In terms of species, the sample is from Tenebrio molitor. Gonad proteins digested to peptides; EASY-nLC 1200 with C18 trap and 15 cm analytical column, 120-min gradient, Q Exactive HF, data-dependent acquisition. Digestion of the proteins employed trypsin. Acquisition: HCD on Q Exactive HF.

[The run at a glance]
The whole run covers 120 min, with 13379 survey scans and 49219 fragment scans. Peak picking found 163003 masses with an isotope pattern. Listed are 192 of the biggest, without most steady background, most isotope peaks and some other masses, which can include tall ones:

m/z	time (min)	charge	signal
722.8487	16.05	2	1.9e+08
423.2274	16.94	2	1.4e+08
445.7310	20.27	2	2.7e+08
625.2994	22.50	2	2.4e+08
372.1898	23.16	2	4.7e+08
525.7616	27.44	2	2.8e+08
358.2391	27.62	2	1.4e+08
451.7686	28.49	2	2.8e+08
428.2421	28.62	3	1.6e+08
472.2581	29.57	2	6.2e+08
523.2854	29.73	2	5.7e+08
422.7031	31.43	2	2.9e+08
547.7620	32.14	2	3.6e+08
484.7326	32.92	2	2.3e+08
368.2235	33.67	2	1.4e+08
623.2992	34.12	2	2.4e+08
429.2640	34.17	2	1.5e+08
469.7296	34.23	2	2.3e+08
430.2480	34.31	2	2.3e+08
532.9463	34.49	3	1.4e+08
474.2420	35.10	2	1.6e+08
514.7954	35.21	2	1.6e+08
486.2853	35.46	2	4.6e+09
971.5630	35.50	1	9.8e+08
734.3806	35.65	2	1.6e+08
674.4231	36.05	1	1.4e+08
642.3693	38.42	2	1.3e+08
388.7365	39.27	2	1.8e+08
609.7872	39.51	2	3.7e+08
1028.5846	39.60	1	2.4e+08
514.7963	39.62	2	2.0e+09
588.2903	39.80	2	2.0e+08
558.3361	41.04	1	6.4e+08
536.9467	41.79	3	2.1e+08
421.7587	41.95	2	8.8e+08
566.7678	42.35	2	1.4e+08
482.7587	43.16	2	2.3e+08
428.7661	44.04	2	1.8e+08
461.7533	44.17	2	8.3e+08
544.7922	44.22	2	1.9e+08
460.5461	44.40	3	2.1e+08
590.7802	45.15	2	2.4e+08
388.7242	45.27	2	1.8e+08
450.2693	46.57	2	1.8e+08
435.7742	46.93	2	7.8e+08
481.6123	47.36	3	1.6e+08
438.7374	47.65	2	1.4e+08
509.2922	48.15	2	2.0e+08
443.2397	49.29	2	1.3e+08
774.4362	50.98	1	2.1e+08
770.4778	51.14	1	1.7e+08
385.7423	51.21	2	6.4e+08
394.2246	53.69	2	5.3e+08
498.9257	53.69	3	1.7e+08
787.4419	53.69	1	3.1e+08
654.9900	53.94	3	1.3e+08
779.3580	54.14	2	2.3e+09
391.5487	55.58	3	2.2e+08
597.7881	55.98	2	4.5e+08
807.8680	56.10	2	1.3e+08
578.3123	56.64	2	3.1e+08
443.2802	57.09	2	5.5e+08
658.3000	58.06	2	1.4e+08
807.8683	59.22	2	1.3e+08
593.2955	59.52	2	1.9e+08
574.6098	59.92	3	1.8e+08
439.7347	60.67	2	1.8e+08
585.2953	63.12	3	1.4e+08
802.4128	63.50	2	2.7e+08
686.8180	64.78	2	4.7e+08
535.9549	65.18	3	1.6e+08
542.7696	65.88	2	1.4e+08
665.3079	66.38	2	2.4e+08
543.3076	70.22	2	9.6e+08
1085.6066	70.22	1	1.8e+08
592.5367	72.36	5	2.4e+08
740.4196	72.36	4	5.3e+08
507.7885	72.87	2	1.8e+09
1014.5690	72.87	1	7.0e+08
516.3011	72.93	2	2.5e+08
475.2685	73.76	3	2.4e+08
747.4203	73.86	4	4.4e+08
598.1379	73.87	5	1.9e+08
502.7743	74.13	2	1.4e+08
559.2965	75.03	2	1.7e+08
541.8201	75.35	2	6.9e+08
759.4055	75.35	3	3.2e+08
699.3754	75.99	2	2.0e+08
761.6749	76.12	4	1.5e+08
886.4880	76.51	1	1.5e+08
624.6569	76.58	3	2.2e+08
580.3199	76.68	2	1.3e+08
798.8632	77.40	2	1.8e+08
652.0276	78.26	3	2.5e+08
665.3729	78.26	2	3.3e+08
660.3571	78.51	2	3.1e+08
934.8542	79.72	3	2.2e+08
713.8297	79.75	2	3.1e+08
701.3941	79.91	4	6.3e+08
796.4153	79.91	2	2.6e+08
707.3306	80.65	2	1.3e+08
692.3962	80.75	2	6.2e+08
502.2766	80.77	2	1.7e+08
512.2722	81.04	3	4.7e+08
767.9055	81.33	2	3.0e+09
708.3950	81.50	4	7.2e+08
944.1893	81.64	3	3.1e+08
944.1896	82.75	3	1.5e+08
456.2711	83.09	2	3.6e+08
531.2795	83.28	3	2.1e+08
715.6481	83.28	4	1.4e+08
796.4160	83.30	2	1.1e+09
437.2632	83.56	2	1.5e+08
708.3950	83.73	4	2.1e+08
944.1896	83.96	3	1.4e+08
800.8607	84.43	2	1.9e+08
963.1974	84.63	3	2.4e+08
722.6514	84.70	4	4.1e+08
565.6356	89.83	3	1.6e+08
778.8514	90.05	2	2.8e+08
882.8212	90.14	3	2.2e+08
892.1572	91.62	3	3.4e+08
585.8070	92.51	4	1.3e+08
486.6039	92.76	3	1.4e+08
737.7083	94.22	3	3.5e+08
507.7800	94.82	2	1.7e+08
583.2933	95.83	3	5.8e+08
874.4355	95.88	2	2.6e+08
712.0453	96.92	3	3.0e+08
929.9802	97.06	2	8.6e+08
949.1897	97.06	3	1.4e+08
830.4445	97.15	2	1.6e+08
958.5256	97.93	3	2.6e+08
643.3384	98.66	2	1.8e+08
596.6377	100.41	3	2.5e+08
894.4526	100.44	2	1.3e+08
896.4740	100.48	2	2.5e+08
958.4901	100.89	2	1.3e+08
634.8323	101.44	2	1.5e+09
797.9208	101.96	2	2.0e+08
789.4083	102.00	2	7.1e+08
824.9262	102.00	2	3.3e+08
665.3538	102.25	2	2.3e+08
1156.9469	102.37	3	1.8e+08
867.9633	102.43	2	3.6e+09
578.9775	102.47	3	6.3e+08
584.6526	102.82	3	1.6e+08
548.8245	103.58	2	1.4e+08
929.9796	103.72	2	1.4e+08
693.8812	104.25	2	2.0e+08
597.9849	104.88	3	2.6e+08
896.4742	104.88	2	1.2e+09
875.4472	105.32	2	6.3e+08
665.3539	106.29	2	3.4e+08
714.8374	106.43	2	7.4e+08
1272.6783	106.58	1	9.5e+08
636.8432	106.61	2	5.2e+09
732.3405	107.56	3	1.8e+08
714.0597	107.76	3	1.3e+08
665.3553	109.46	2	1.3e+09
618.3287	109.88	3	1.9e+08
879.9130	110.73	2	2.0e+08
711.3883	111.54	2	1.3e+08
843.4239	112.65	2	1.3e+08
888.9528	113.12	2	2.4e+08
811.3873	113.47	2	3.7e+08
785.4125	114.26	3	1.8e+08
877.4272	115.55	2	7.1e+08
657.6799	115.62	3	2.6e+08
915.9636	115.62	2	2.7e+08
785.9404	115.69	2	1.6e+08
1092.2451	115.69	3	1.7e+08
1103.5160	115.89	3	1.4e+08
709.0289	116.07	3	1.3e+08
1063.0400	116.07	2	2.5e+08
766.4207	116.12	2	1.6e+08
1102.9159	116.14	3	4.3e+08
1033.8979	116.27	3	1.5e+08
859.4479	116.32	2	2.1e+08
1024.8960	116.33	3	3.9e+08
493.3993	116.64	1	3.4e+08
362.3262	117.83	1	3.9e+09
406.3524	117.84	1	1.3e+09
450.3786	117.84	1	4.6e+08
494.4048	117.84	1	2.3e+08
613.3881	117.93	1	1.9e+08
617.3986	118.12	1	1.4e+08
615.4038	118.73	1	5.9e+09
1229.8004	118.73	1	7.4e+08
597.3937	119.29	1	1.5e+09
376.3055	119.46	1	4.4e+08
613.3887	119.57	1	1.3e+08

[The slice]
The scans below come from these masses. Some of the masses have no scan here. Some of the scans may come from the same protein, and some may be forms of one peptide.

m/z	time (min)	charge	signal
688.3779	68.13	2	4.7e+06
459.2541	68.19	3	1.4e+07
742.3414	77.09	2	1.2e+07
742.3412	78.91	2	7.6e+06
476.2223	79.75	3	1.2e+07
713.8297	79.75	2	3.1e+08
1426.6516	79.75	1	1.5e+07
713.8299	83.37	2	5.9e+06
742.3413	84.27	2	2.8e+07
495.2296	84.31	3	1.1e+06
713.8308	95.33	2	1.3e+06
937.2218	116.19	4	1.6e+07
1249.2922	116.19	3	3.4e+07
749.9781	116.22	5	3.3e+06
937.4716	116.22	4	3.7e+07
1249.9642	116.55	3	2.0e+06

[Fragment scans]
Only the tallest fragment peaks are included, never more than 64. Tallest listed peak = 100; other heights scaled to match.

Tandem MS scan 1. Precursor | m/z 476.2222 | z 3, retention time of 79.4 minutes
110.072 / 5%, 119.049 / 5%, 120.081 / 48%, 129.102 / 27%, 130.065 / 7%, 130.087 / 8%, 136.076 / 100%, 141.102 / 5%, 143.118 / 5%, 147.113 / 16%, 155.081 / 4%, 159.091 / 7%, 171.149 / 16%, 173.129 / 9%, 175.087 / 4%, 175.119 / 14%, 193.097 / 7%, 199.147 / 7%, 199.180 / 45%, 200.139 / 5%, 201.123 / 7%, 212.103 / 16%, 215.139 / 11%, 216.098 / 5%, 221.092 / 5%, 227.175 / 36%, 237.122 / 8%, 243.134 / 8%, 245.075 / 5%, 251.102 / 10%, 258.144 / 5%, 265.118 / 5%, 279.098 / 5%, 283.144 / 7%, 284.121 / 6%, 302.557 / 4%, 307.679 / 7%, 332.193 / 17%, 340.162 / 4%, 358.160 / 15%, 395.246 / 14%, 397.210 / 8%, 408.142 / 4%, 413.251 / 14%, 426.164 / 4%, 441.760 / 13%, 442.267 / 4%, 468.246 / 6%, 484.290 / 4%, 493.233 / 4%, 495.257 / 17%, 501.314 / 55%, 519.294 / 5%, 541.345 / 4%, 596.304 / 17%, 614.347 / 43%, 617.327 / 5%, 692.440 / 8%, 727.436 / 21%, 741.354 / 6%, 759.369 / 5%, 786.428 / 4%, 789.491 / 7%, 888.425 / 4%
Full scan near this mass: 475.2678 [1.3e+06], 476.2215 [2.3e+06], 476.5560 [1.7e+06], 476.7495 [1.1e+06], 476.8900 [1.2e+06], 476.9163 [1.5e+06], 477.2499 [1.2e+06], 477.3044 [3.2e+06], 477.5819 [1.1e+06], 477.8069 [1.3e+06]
Leading candidate: LEDYFYTYGQK
Confidence: 99%
Identified fragments: 120.081 Imm-F, 129.102 y1-H2O, 130.087 y1-NH3, 136.076 Imm-Y, 147.113 y1, 215.139 a2, 243.134 b2, 258.144 y2-NH3, 332.193 y3, 358.160 b3, 408.142 internal EDY, 426.164 internal DYF, 495.257 y4, 596.304 y5, 741.354 y6-H2O, 759.369 y6, 888.425 y7-H2O

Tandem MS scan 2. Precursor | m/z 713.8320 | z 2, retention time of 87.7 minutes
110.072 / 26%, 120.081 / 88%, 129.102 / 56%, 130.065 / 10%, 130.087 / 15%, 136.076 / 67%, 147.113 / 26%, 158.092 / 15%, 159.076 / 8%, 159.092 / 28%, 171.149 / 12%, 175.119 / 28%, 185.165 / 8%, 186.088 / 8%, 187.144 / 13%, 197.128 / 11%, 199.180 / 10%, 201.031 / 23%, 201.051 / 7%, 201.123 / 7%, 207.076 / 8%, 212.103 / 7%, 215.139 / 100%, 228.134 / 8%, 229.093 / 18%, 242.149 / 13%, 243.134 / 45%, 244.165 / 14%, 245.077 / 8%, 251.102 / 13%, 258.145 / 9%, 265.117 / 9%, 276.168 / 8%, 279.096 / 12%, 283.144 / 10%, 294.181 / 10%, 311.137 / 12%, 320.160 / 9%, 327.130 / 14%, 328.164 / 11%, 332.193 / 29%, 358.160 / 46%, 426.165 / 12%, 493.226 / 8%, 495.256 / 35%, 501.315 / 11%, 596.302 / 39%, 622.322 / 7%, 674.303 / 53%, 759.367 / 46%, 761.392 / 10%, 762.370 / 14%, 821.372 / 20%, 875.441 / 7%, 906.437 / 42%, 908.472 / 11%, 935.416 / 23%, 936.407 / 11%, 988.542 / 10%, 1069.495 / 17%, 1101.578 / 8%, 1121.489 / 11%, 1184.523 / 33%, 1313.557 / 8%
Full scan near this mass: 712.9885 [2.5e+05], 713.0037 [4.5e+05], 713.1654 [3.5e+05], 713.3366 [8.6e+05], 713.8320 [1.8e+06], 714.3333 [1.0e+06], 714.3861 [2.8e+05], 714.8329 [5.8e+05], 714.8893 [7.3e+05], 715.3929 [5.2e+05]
Same neutral mass as scan 1, in a different charge state, but 8 min later. Recurring here: scan 1's b2, b3, y1, y3, y4, y5 and y6.
Leading candidate: LEDYFYTYGQK
Confidence: 99%
Identified fragments: 120.081 Imm-F, 129.102 y1-H2O, 130.087 y1-NH3, 136.076 Imm-Y, 147.113 y1, 158.092 internal GQ-CO, 186.088 internal GQ, 215.139 a2, 243.134 b2, 245.077 internal ED, 251.102 internal DY-CO, 258.145 y2-NH3, 265.117 internal YT, 279.096 internal DY, 283.144 internal YF-CO, 311.137 internal YF, 332.193 y3, 358.160 b3, 426.165 internal DYF, 495.256 y4, 596.302 y5, 759.367 y6, 906.437 y7, 1069.495 y8, 1184.523 y9, 1313.557 y10

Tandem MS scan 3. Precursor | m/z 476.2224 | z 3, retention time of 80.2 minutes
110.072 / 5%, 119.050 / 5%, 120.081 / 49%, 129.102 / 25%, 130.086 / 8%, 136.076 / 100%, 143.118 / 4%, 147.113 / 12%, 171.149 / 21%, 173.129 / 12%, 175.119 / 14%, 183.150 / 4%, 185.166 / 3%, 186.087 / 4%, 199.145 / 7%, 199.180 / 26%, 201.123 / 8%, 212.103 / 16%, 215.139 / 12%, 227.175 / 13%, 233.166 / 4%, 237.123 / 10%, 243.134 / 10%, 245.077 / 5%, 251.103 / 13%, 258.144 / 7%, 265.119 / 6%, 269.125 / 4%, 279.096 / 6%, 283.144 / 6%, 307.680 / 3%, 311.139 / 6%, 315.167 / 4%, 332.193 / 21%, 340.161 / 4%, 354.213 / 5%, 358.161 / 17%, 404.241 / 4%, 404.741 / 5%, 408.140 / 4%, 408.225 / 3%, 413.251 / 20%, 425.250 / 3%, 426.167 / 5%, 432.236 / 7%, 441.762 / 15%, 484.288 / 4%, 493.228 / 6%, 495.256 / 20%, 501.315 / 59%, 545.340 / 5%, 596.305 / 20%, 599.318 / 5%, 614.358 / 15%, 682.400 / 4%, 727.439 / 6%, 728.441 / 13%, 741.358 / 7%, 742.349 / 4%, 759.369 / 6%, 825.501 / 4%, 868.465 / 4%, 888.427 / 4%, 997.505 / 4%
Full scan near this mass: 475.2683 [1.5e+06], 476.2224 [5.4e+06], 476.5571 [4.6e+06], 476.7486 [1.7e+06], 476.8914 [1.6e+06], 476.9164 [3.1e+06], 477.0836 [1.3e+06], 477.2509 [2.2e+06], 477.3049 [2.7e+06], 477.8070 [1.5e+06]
Same precursor as scan 1. Recurring here: scan 1's b2, b3, y1, y3, y4, y5 and y6.
Leading candidate: LEDYFYTYGQK
Confidence: 99%
Identified fragments: 120.081 Imm-F, 129.102 y1-H2O, 130.086 y1-NH3, 136.076 Imm-Y, 147.113 y1, 186.087 internal GQ, 215.139 a2, 237.123 internal YT-CO, 243.134 b2, 245.077 internal ED, 251.103 internal DY-CO, 258.144 y2-NH3, 265.119 internal YT, 279.096 internal DY, 283.144 internal YF-CO, 311.139 internal YF, 315.167 y3-NH3, 332.193 y3, 358.161 b3, 408.140 internal EDY, 426.167 internal DYF, 495.256 y4, 596.305 y5, 741.358 y6-H2O, 759.369 y6, 888.427 y7-H2O

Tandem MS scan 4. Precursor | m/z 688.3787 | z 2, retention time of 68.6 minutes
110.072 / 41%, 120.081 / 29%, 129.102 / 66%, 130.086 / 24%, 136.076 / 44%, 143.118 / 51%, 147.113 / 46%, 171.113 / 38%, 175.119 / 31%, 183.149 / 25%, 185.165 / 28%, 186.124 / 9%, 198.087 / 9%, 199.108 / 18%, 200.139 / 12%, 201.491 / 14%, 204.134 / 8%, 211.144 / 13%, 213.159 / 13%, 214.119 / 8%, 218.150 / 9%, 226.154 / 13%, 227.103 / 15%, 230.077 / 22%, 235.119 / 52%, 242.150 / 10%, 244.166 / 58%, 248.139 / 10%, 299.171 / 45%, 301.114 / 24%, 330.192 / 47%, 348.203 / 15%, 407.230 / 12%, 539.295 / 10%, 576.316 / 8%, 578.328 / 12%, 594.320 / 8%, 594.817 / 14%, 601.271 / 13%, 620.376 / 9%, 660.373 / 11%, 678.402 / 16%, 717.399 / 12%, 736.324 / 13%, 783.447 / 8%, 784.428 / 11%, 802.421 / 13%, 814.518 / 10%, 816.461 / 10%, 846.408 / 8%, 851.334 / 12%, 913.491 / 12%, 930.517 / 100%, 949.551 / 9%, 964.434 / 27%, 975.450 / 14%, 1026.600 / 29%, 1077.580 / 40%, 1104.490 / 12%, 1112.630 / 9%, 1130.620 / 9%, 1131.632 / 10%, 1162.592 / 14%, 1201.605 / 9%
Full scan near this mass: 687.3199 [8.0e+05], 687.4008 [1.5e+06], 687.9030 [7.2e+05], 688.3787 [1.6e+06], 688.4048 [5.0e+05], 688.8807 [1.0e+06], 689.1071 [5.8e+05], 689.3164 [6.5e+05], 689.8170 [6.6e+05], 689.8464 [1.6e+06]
Leading candidate: GLQFPTRPNFAK
Confidence: 99%
Identified fragments: 120.081 Imm-F, 129.102 y1-H2O, 130.086 y1-NH3, 143.118 a2, 147.113 y1, 171.113 b2, 200.139 y2-H2O, 218.150 y2, 299.171 b3, 539.295 y9++, 576.316 y5, 594.320 y10-H2O++, 594.817 y10-NH3++, 913.491 y8-NH3, 930.517 y8, 1077.580 y9

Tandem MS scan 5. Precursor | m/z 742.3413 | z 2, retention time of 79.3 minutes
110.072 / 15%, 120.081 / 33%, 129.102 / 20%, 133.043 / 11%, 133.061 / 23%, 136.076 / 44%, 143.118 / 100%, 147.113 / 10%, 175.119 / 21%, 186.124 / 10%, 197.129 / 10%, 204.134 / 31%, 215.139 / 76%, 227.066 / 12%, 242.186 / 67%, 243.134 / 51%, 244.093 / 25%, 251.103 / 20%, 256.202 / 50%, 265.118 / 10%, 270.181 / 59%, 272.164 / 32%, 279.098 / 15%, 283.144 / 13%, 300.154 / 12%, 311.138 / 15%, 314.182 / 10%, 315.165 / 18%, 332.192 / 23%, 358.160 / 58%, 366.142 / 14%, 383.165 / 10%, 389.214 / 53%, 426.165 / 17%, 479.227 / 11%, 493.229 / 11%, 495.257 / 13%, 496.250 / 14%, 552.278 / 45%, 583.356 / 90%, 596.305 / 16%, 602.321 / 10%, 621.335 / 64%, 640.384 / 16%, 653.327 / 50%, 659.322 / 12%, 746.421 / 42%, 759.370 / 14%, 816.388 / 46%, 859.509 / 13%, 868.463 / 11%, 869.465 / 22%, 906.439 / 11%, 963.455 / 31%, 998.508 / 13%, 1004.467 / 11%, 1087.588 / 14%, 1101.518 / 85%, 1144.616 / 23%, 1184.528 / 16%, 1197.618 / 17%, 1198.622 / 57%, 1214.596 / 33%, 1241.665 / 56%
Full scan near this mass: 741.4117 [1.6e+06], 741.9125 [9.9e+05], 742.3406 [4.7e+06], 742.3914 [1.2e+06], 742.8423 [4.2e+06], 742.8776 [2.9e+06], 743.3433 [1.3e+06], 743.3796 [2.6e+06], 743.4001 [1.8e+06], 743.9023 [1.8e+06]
Leading candidate: LEDYFYTYGQK[Carbamidomethyl]
Confidence: 25%
Other candidates: something else 75%
Identified fragments: 120.081 Imm-F, 136.076 Imm-Y, 186.124 y1-H2O, 204.134 y1, 215.139 a2, 243.134 b2, 314.182 y2-H2O, 315.165 y2-NH3, 332.192 y2, 358.160 b3, 389.214 y3, 426.165 internal DYF, 552.278 y4, 653.327 y5, 816.388 y6, 963.455 y7

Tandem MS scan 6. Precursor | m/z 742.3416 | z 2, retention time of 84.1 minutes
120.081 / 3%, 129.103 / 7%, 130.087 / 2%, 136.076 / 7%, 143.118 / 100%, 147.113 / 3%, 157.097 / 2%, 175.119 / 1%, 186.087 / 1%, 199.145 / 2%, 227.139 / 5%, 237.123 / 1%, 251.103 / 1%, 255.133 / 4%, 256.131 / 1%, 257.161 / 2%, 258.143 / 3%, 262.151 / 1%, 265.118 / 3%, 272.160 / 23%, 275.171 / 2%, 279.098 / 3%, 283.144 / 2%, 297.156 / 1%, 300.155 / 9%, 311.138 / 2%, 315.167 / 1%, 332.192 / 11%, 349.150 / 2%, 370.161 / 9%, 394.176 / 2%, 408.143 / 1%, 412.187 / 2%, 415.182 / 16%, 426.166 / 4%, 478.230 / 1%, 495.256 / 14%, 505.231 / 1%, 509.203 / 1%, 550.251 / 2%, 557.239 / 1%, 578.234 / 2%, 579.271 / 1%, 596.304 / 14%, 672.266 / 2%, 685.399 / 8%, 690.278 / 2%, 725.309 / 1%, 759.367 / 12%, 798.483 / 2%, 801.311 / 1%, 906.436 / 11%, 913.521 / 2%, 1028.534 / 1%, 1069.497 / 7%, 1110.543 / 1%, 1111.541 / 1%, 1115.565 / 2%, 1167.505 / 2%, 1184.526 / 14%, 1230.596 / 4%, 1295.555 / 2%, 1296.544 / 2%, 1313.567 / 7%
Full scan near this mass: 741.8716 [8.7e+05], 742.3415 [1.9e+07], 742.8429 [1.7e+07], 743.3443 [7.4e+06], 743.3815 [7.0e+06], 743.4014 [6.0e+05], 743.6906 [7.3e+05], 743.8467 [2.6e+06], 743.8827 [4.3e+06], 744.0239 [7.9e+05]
Compared with scan 2, this peptide measures about 57.02 Da heavier. The peaks in common include that scan's y3, y4, y5, y6, y7, y8, y9 and y10. Moved by the same mass: scan 2's b2 to 300.155, b3 to 415.182.
Leading candidate: [Carbamidomethyl]-LEDYFYTYGQK
Confidence: 85%
Other candidates: something else 15%
Identified fragments: 120.081 Imm-F, 129.103 y1-H2O, 130.087 y1-NH3, 136.076 Imm-Y, 143.118 a1, 147.113 y1, 186.087 internal GQ, 237.123 internal YT-CO, 251.103 internal DY-CO, 257.161 y2-H2O, 258.143 y2-NH3, 265.118 internal YT, 272.160 a2, 275.171 y2, 279.098 internal DY, 283.144 internal YF-CO, 300.155 b2, 311.138 internal YF, 315.167 y3-NH3, 332.192 y3, 349.150 internal YGQ, 394.176 internal FYT-H2O, 408.143 internal EDY, 412.187 internal FYT, 415.182 b3, 426.166 internal DYF, 478.230 y4-NH3, 495.256 y4, 579.271 y5-NH3, 596.304 y5, 725.309 b5, 759.367 y6, 906.436 y7, 1069.497 y8, 1167.505 y9-NH3, 1184.526 y9, 1295.555 y10-H2O, 1296.544 y10-NH3, 1313.567 y10

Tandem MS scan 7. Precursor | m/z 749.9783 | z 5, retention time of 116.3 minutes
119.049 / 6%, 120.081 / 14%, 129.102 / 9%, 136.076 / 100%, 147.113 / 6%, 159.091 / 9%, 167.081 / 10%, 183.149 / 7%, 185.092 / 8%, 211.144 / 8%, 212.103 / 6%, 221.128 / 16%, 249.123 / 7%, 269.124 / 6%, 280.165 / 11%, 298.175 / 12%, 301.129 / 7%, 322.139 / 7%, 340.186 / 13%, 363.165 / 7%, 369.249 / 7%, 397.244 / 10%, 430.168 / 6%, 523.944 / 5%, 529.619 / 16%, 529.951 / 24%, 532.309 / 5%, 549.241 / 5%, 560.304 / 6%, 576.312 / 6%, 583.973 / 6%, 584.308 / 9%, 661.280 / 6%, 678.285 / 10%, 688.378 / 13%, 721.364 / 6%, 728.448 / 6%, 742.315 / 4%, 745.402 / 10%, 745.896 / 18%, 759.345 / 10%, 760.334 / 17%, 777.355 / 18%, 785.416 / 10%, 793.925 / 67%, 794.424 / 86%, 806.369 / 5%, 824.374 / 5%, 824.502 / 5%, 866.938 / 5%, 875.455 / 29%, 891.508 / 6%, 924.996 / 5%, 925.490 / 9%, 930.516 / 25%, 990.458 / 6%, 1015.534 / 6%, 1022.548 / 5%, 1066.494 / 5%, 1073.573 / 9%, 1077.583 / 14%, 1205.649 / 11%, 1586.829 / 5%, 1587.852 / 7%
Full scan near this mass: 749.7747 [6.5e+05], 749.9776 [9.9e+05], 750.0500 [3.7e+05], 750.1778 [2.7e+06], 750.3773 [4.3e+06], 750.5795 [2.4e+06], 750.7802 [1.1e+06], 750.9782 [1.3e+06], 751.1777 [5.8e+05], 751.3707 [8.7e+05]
Compared with scan 4, the neutral mass is about 2370.11 Da heavier. Recurring here: that scan's y1, y5, y8 and y9.
Leading candidate: TFNWEVPLETGYYPSLVYPNGLQFPTRPNFAK
Confidence: 99%
Identified fragments: 120.081 Imm-F, 129.102 y1-H2O, 136.076 Imm-Y, 147.113 y1, 159.091 Imm-W, 167.081 internal PS-H2O, 183.149 internal PL-CO, 185.092 internal PS, 211.144 internal PL, 212.103 internal PN, 221.128 a2, 249.123 b2, 269.124 internal PNG, 280.165 internal PSL-H2O, 298.175 internal PSL, 301.129 internal NW, 322.139 internal TGY, 340.186 internal PLE, 363.165 b3, 397.244 internal PSLV, 430.168 internal NWE, 529.619 y14+++, 529.951 y14+++ isotope, 549.241 b4, 560.304 internal PSLVY, 576.312 y5, 583.973 y15+++, 584.308 y15+++ isotope, 678.285 b5, 688.378 y12++, 745.402 y13++, 759.345 b6-H2O, 760.334 b6-NH3, 777.355 b6, 785.416 y14-NH3++, 793.925 y14++, 794.424 y14++ isotope, 866.938 y15-NH3++, 875.455 y15++, 924.996 y16++, 925.490 y16++ isotope, 930.516 y8, 1073.573 y19++, 1077.583 y9, 1205.649 y10, 1586.829 y14

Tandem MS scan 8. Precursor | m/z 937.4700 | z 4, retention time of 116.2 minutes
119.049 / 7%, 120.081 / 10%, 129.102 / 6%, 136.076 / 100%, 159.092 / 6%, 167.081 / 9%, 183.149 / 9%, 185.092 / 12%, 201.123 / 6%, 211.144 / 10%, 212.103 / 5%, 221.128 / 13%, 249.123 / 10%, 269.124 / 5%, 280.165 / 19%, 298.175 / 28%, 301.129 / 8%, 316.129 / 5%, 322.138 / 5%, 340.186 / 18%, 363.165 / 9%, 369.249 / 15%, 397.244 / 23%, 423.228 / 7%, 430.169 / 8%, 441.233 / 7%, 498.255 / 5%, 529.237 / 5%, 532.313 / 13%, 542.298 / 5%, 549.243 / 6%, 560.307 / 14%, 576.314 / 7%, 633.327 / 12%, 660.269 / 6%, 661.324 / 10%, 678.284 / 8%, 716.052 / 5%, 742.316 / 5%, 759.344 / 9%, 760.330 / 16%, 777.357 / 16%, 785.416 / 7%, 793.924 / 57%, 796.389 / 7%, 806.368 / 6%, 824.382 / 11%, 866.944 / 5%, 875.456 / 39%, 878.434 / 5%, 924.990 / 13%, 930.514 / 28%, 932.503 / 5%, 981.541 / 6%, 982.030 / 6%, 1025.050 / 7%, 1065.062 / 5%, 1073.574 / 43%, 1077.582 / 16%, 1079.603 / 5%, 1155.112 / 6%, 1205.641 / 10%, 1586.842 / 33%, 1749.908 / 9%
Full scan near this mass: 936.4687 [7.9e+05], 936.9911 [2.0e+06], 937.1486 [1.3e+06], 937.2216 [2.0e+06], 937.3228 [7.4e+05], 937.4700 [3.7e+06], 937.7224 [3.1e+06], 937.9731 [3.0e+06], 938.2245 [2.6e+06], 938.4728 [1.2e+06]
Leading candidate: TFNWEVPLETGYYPSLVYPNGLQFPTRPNFAK selected as M+1
Confidence: 99%
Identified fragments: 120.081 Imm-F, 129.102 y1-H2O, 136.076 Imm-Y, 159.092 Imm-W, 167.081 internal PS-H2O, 183.149 internal PL-CO, 185.092 internal PS, 201.123 y2-NH3, 211.144 internal PL, 212.103 internal PN, 221.128 a2, 249.123 b2, 269.124 internal PNG, 280.165 internal PSL-H2O, 298.175 internal PSL, 301.129 internal NW, 316.129 internal WE, 322.138 internal TGY, 340.186 internal PLE, 363.165 b3, 397.244 internal PSLV, 430.169 internal NWE, 441.233 internal PLET, 498.255 internal PLETG, 529.237 internal NWEV, 549.243 b4, 560.307 internal PSLVY, 576.314 y5, 678.284 b5, 716.052 y19+++, 759.344 b6-H2O, 760.330 b6-NH3, 777.357 b6, 785.416 y14-NH3++, 793.924 y14++, 866.944 y15-NH3++, 875.456 y15++, 924.990 y16++, 930.514 y8, 981.541 y17++, 1025.050 y18++, 1065.062 y19-NH3++, 1073.574 y19++, 1077.582 y9, 1155.112 y20++, 1205.641 y10, 1586.842 y14, 1749.908 y15

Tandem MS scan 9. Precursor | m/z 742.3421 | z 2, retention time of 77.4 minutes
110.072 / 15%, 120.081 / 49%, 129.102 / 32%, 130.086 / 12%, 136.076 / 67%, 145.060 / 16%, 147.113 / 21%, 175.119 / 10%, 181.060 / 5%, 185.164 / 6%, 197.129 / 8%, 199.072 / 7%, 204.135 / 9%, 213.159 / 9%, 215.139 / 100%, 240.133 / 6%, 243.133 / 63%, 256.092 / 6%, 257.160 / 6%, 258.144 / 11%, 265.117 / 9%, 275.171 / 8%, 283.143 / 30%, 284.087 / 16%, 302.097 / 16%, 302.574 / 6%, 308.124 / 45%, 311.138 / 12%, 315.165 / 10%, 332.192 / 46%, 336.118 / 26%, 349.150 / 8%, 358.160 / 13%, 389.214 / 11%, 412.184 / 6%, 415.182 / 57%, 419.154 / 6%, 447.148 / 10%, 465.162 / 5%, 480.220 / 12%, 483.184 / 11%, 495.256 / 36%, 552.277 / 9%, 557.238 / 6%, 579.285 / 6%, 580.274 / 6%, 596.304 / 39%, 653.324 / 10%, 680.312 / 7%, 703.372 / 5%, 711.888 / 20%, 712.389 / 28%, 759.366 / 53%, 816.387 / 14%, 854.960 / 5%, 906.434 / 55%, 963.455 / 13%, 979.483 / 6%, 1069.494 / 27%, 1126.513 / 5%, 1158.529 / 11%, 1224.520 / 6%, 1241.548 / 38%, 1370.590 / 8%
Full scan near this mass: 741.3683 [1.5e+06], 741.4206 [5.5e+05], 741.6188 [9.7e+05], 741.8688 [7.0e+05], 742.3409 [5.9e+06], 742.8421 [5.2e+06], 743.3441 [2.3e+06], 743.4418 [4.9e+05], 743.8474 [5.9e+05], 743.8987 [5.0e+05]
Same precursor as scan 6, but 7 min earlier. A modification may sit on another residue here, which would move the fragments between the two sites. Shared peaks include scan 6's y1, y2, y3, y4, y5, y6, y7 and y8.
Leading candidate: LED[Carbamidomethyl]YFYTYGQK
Confidence: 75%
Other candidates: something else 25%
Identified fragments: 120.081 Imm-F, 129.102 y1-H2O, 130.086 y1-NH3, 136.076 Imm-Y, 147.113 y1, 215.139 a2, 243.133 b2, 257.160 y2-H2O, 258.144 y2-NH3, 265.117 internal YT, 275.171 y2, 283.143 internal YF-CO, 284.087 internal ED[Carbamidomethyl]-H2O, 302.097 internal ED[Carbamidomethyl], 308.124 internal D[Carbamidomethyl]Y-CO, 311.138 internal YF, 315.165 y3-NH3, 332.192 y3, 336.118 internal D[Carbamidomethyl]Y, 349.150 internal YGQ, 412.184 internal FYT, 415.182 b3, 447.148 internal ED[Carbamidomethyl]Y-H2O, 465.162 internal ED[Carbamidomethyl]Y, 483.184 internal D[Carbamidomethyl]YF, 495.256 y4, 596.304 y5, 759.366 y6, 906.434 y7, 1069.494 y8, 1224.520 y9-NH3, 1241.548 y9, 1370.590 y10

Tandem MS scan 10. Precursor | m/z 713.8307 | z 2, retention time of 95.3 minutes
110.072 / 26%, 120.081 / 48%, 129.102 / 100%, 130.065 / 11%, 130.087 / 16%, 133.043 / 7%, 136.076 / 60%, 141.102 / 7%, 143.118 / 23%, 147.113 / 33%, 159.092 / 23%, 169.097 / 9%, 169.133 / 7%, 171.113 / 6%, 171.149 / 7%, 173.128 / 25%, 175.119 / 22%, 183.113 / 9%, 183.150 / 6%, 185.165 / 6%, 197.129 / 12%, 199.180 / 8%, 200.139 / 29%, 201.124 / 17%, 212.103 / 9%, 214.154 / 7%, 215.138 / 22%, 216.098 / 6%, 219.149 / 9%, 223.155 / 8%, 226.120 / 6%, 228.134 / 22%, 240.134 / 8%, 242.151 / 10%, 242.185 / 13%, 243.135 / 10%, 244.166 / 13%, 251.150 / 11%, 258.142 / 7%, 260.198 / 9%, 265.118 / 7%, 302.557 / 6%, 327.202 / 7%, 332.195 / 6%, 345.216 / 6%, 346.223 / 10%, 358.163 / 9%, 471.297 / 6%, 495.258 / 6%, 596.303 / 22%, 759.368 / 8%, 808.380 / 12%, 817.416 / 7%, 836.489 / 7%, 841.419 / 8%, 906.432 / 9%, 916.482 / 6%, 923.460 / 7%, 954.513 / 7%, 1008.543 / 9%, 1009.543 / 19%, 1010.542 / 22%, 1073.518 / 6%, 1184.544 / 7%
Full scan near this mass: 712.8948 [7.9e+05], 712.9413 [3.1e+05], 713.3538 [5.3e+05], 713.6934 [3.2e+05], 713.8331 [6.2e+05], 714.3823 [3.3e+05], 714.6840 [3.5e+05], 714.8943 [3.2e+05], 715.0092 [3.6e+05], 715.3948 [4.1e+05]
The same neutral mass as scan 3, at another charge, but 15 min later. Shared peaks include that scan's b2, b3, y1, y3, y4, y5 and y6.
Leading candidate: LEDYFYTYGQK
Confidence: 99%
Identified fragments: 120.081 Imm-F, 129.102 y1-H2O, 130.087 y1-NH3, 136.076 Imm-Y, 147.113 y1, 215.138 a2, 243.135 b2, 258.142 y2-NH3, 332.195 y3, 358.163 b3, 495.258 y4, 596.303 y5, 759.368 y6, 906.432 y7, 1184.544 y9

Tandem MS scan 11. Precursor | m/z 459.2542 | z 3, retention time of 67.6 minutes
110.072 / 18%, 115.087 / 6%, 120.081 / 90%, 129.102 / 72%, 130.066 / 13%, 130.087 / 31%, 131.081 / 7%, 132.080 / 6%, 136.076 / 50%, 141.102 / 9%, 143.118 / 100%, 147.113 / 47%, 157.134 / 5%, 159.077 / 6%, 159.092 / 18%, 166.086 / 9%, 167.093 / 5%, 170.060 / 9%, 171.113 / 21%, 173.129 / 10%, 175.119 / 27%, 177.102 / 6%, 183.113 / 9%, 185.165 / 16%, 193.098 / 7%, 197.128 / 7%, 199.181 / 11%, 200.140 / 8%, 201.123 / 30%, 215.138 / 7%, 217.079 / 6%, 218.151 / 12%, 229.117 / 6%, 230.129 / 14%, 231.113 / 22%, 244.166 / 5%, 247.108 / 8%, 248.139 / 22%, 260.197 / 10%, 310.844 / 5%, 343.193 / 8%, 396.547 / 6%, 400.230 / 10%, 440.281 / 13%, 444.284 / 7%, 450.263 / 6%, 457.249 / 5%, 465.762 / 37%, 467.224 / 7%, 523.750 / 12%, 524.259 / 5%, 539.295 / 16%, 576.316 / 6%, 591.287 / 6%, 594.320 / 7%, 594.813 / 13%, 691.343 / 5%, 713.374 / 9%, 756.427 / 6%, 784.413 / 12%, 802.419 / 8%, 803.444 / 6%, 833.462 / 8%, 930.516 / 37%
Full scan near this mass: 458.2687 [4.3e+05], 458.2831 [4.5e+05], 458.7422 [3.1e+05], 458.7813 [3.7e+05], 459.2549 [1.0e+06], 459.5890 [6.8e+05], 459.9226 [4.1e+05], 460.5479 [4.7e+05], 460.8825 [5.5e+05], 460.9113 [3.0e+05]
Same neutral mass as scan 4, in a different charge state. Recurring here: that scan's b2, y1, y2, y5, y8 and y9++.
Leading candidate: GLQFPTRPNFAK
Confidence: 99%
Identified fragments: 120.081 Imm-F, 129.102 y1-H2O, 130.087 y1-NH3, 143.118 a2, 147.113 y1, 171.113 b2, 183.113 y3++, 200.140 y2-H2O, 201.123 y2-NH3, 218.151 y2, 457.249 y8-NH3++, 465.762 y8++, 539.295 y9++, 576.316 y5, 594.320 y10-H2O++, 594.813 y10-NH3++, 713.374 internal PTRPNF, 833.462 y7, 930.516 y8

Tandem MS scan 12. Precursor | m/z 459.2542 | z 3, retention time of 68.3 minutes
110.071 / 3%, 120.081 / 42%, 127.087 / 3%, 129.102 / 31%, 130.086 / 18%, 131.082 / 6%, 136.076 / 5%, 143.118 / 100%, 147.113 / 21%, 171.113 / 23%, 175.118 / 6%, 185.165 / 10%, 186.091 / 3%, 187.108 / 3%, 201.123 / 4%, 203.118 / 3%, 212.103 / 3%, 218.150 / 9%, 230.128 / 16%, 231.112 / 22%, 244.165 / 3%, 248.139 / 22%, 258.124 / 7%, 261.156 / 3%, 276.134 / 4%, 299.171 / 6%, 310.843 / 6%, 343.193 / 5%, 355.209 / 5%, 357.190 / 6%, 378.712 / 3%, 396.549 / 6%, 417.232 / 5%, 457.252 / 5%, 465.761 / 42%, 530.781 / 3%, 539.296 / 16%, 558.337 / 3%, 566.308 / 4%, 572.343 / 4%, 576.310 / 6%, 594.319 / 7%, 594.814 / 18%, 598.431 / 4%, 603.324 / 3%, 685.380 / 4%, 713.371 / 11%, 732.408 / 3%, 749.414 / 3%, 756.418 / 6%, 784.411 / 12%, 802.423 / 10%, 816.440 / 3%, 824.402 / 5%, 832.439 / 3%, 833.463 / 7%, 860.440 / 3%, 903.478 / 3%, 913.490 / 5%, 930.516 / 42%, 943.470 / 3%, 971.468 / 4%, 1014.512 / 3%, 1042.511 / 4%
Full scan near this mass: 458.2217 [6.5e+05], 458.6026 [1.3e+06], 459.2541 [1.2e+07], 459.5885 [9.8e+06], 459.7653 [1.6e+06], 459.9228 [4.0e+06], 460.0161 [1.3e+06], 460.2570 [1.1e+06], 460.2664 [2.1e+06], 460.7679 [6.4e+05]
Same precursor as scan 11. The peaks in common include that scan's b2, y1, y2, y5, y7, y8, y8++ and y9++.
Leading candidate: GLQFPTRPNFAK
Confidence: 99%
Identified fragments: 120.081 Imm-F, 129.102 y1-H2O, 130.086 y1-NH3, 143.118 a2, 147.113 y1, 171.113 b2, 201.123 y2-NH3, 212.103 internal PN, 218.150 y2, 248.139 internal QF-CO, 276.134 internal QF, 299.171 b3, 355.209 internal PTR, 417.232 y7++, 457.252 y8-NH3++, 465.761 y8++, 530.781 y9-NH3++, 539.296 y9++, 566.308 internal PTRPN, 576.310 y5, 594.319 y10-H2O++, 594.814 y10-NH3++, 603.324 y10++, 713.371 internal PTRPNF, 732.408 y6, 816.440 y7-NH3, 833.463 y7, 913.490 y8-NH3, 930.516 y8

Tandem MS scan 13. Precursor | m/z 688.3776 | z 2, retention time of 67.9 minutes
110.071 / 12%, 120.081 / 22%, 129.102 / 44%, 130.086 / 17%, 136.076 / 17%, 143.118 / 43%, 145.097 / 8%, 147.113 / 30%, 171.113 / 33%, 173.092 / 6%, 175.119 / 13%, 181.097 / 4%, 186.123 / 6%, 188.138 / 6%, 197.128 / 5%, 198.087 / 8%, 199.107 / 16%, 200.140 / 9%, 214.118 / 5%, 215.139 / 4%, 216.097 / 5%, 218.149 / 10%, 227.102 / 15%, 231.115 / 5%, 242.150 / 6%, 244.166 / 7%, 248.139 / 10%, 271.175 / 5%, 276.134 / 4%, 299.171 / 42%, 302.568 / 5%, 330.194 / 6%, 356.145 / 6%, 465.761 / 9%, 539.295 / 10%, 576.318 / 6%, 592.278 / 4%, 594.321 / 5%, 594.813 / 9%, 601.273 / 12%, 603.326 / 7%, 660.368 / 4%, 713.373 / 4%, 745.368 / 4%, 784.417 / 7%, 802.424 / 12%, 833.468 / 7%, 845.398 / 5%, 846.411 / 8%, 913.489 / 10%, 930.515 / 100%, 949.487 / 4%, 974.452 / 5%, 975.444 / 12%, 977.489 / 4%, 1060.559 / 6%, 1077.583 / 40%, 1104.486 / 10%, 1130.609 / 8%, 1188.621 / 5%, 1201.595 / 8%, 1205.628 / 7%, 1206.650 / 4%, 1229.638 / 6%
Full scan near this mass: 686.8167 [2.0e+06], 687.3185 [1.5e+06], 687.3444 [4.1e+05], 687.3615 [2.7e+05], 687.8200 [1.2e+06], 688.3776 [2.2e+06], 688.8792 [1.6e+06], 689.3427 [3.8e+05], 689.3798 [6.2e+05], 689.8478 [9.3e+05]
The same neutral mass as scan 11, at another charge and at about the same time. The peaks in common include scan 11's b2, y1, y2, y5, y7, y8, y8++ and y9++.
Leading candidate: GLQFPTRPNFAK
Confidence: 99%
Identified fragments: 120.081 Imm-F, 129.102 y1-H2O, 130.086 y1-NH3, 143.118 a2, 147.113 y1, 171.113 b2, 181.097 internal PT-H2O, 199.107 internal PT, 200.140 y2-H2O, 218.149 y2, 242.150 internal LQ, 248.139 internal QF-CO, 271.175 a3, 276.134 internal QF, 299.171 b3, 465.761 y8++, 539.295 y9++, 576.318 y5, 594.321 y10-H2O++, 594.813 y10-NH3++, 603.326 y10++, 713.373 internal PTRPNF, 833.468 y7, 913.489 y8-NH3, 930.515 y8, 1060.559 y9-NH3, 1077.583 y9, 1188.621 y10-NH3, 1229.638 b11

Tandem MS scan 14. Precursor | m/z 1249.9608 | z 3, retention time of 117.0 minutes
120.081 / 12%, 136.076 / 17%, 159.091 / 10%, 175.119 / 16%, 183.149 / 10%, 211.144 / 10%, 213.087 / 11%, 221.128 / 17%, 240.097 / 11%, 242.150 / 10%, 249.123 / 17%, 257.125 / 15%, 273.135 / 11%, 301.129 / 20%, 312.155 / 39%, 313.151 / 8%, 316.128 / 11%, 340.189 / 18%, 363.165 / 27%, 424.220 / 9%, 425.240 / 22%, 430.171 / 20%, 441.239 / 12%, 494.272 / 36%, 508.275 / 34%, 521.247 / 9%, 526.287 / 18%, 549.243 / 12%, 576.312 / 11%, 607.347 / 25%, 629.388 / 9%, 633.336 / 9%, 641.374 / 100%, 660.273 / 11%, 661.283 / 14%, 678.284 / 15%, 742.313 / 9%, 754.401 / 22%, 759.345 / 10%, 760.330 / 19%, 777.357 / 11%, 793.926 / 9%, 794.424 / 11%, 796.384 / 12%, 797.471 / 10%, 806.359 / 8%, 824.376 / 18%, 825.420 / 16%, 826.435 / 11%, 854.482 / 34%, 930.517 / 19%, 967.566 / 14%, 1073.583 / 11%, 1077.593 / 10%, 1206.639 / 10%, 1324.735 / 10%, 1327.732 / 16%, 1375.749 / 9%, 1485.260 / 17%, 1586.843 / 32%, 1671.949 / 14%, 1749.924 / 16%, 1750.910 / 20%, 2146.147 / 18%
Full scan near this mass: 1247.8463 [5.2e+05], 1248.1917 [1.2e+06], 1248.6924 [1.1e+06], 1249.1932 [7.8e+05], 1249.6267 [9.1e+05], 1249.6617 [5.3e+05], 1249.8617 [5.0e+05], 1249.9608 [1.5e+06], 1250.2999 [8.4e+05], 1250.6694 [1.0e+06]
Leading candidate: TFNWEVPLETGYYPSLVYPNGLQFPTRPNFAK selected as M+2
Confidence: 90%
Identified fragments: 120.081 Imm-F, 136.076 Imm-Y, 159.091 Imm-W, 221.128 a2, 249.123 b2, 340.189 internal PLE, 363.165 b3, 430.171 internal NWE, 521.247 a4, 549.243 b4, 576.312 y5, 660.273 b5-H2O, 678.284 b5, 759.345 b6-H2O, 760.330 b6-NH3, 777.357 b6, 793.926 y14++, 794.424 y14++ isotope, 930.517 y8, 1073.583 y19++, 1077.593 y9, 1375.749 y12, 1485.260 y26++, 1586.843 y14, 1749.924 y15, 2146.147 y19

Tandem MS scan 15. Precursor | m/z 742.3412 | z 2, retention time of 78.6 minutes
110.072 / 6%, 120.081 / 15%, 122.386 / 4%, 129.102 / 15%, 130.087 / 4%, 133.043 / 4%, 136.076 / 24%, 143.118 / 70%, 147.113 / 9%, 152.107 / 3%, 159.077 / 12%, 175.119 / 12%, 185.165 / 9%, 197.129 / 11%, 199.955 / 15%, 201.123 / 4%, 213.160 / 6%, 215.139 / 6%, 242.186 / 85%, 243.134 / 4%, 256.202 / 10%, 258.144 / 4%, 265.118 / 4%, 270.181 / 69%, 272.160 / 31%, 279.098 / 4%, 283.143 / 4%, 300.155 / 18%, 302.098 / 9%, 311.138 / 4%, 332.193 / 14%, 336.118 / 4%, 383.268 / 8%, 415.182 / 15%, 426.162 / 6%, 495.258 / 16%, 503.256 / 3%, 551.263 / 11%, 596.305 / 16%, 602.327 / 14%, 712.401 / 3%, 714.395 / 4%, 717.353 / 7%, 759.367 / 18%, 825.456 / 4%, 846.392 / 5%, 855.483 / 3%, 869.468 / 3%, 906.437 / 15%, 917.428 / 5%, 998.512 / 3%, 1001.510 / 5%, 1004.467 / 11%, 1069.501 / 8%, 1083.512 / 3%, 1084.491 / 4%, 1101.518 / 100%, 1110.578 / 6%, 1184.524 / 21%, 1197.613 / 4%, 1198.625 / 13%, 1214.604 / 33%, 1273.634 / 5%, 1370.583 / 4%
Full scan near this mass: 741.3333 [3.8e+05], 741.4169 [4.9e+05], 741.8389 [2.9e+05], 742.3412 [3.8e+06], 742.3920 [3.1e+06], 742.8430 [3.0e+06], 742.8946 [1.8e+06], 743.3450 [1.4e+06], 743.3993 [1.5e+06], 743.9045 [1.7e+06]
The same precursor as scan 6, but 5 min earlier. A modification may sit on another residue here, which would move the fragments between the two sites. The peaks in common include that scan's y1, y3, y4, y5, y6, y7, y8 and y9.
Leading candidate: LE[Carbamidomethyl]DYFYTYGQK
Confidence: 75%
Other candidates: [Carbamidomethyl]-LEDYFYTYGQK 15%
Same sequence; the site is what is uncertain.
Identified fragments, assuming the first: 120.081 Imm-F, 129.102 y1-H2O, 130.087 y1-NH3, 136.076 Imm-Y, 147.113 y1, 258.144 y2-NH3, 272.160 a2, 300.155 b2, 332.193 y3, 415.182 b3, 495.258 y4, 596.305 y5, 759.367 y6, 906.437 y7, 1069.501 y8, 1184.524 y9, 1370.583 y10

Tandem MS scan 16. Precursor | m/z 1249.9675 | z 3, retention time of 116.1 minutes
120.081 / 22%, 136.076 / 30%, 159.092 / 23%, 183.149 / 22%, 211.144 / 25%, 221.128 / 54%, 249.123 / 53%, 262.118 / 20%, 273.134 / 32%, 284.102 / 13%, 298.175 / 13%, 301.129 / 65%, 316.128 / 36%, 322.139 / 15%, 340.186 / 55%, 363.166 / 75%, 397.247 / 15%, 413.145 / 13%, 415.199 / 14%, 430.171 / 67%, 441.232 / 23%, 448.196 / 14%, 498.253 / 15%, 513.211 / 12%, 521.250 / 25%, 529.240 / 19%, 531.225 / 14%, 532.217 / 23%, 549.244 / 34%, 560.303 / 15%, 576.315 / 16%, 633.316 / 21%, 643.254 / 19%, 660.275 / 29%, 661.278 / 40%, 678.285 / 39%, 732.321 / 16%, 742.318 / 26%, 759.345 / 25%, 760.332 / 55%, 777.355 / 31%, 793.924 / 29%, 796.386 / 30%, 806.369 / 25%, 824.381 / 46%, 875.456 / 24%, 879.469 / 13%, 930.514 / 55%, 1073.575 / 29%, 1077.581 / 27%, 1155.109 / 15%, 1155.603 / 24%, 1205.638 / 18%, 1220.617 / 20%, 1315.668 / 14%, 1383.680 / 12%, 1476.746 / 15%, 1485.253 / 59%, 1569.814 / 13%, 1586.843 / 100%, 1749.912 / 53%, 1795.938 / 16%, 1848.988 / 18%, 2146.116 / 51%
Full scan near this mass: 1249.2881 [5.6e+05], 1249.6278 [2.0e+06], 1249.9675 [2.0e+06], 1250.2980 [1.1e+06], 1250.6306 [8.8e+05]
Leading candidate: TFNWEVPLETGYYPSLVYPNGLQFPTRPNFAK selected as M+2
Confidence: 90%
Identified fragments: 120.081 Imm-F, 136.076 Imm-Y, 159.092 Imm-W, 183.149 internal PL-CO, 211.144 internal PL, 221.128 a2, 249.123 b2, 262.118 internal FN, 273.134 internal NW-CO, 298.175 internal PSL, 301.129 internal NW, 316.128 internal WE, 322.139 internal TGY, 340.186 internal PLE, 363.166 b3, 397.247 internal PSLV, 415.199 internal WEV, 430.171 internal NWE, 441.232 internal PLET, 448.196 internal FNW, 498.253 internal PLETG, 521.250 a4, 529.240 internal NWEV, 532.217 b4-NH3, 549.244 b4, 560.303 internal PSLVY, 576.315 y5, 660.275 b5-H2O, 661.278 b5-H2O isotope, 678.285 b5, 759.345 b6-H2O, 760.332 b6-NH3, 777.355 b6, 793.924 y14++, 875.456 y15++, 930.514 y8, 1073.575 y19++, 1077.581 y9, 1155.109 y20++, 1155.603 y20++ isotope, 1205.638 y10, 1315.668 y23++, 1476.746 y26-NH3++, 1485.253 y26++, 1569.814 y14-NH3, 1586.843 y14, 1749.912 y15, 1848.988 y16

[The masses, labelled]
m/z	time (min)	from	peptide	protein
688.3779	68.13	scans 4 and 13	GLQFPTRPNFAK	Uncharacterized protein (A0A8J6H608)
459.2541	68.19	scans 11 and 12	GLQFPTRPNFAK	Uncharacterized protein (A0A8J6H608)
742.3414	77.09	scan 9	LED[Carbamidomethyl]YFYTYGQK (uncertain)	Uncharacterized protein (A0A8J6H608), if the peptide is right
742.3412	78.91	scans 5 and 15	LE[Carbamidomethyl]DYFYTYGQK (site uncertain)	Uncharacterized protein (A0A8J6H608)
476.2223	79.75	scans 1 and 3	LEDYFYTYGQK	Uncharacterized protein (A0A8J6H608)
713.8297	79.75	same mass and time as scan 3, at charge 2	LEDYFYTYGQK	Uncharacterized protein (A0A8J6H608)
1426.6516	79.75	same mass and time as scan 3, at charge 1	LEDYFYTYGQK	Uncharacterized protein (A0A8J6H608)
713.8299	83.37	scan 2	LEDYFYTYGQK	Uncharacterized protein (A0A8J6H608)
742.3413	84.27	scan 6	[Carbamidomethyl]-LEDYFYTYGQK	Uncharacterized protein (A0A8J6H608)
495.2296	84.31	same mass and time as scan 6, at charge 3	[Carbamidomethyl]-LEDYFYTYGQK	Uncharacterized protein (A0A8J6H608)
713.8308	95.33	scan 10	LEDYFYTYGQK	Uncharacterized protein (A0A8J6H608)
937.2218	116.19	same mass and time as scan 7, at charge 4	TFNWEVPLETGYYPSLVYPNGLQFPTRPNFAK	Uncharacterized protein (A0A8J6H608)
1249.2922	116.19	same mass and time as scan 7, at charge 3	TFNWEVPLETGYYPSLVYPNGLQFPTRPNFAK	Uncharacterized protein (A0A8J6H608)
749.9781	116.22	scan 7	TFNWEVPLETGYYPSLVYPNGLQFPTRPNFAK	Uncharacterized protein (A0A8J6H608)
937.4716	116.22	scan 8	TFNWEVPLETGYYPSLVYPNGLQFPTRPNFAK selected as M+1	Uncharacterized protein (A0A8J6H608)
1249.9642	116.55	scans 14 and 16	TFNWEVPLETGYYPSLVYPNGLQFPTRPNFAK selected as M+2	Uncharacterized protein (A0A8J6H608)

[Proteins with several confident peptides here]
- Scans 1, 2, 3, 4, 6, 7, 8, 10, 11, 12, 13, 14, 15 and 16: 3 peptides of Uncharacterized protein (GEV33_014427, A0A8J6H608). These scans cover residues 275-317 of its 915 residues. Scans 5 and 9 may belong here too.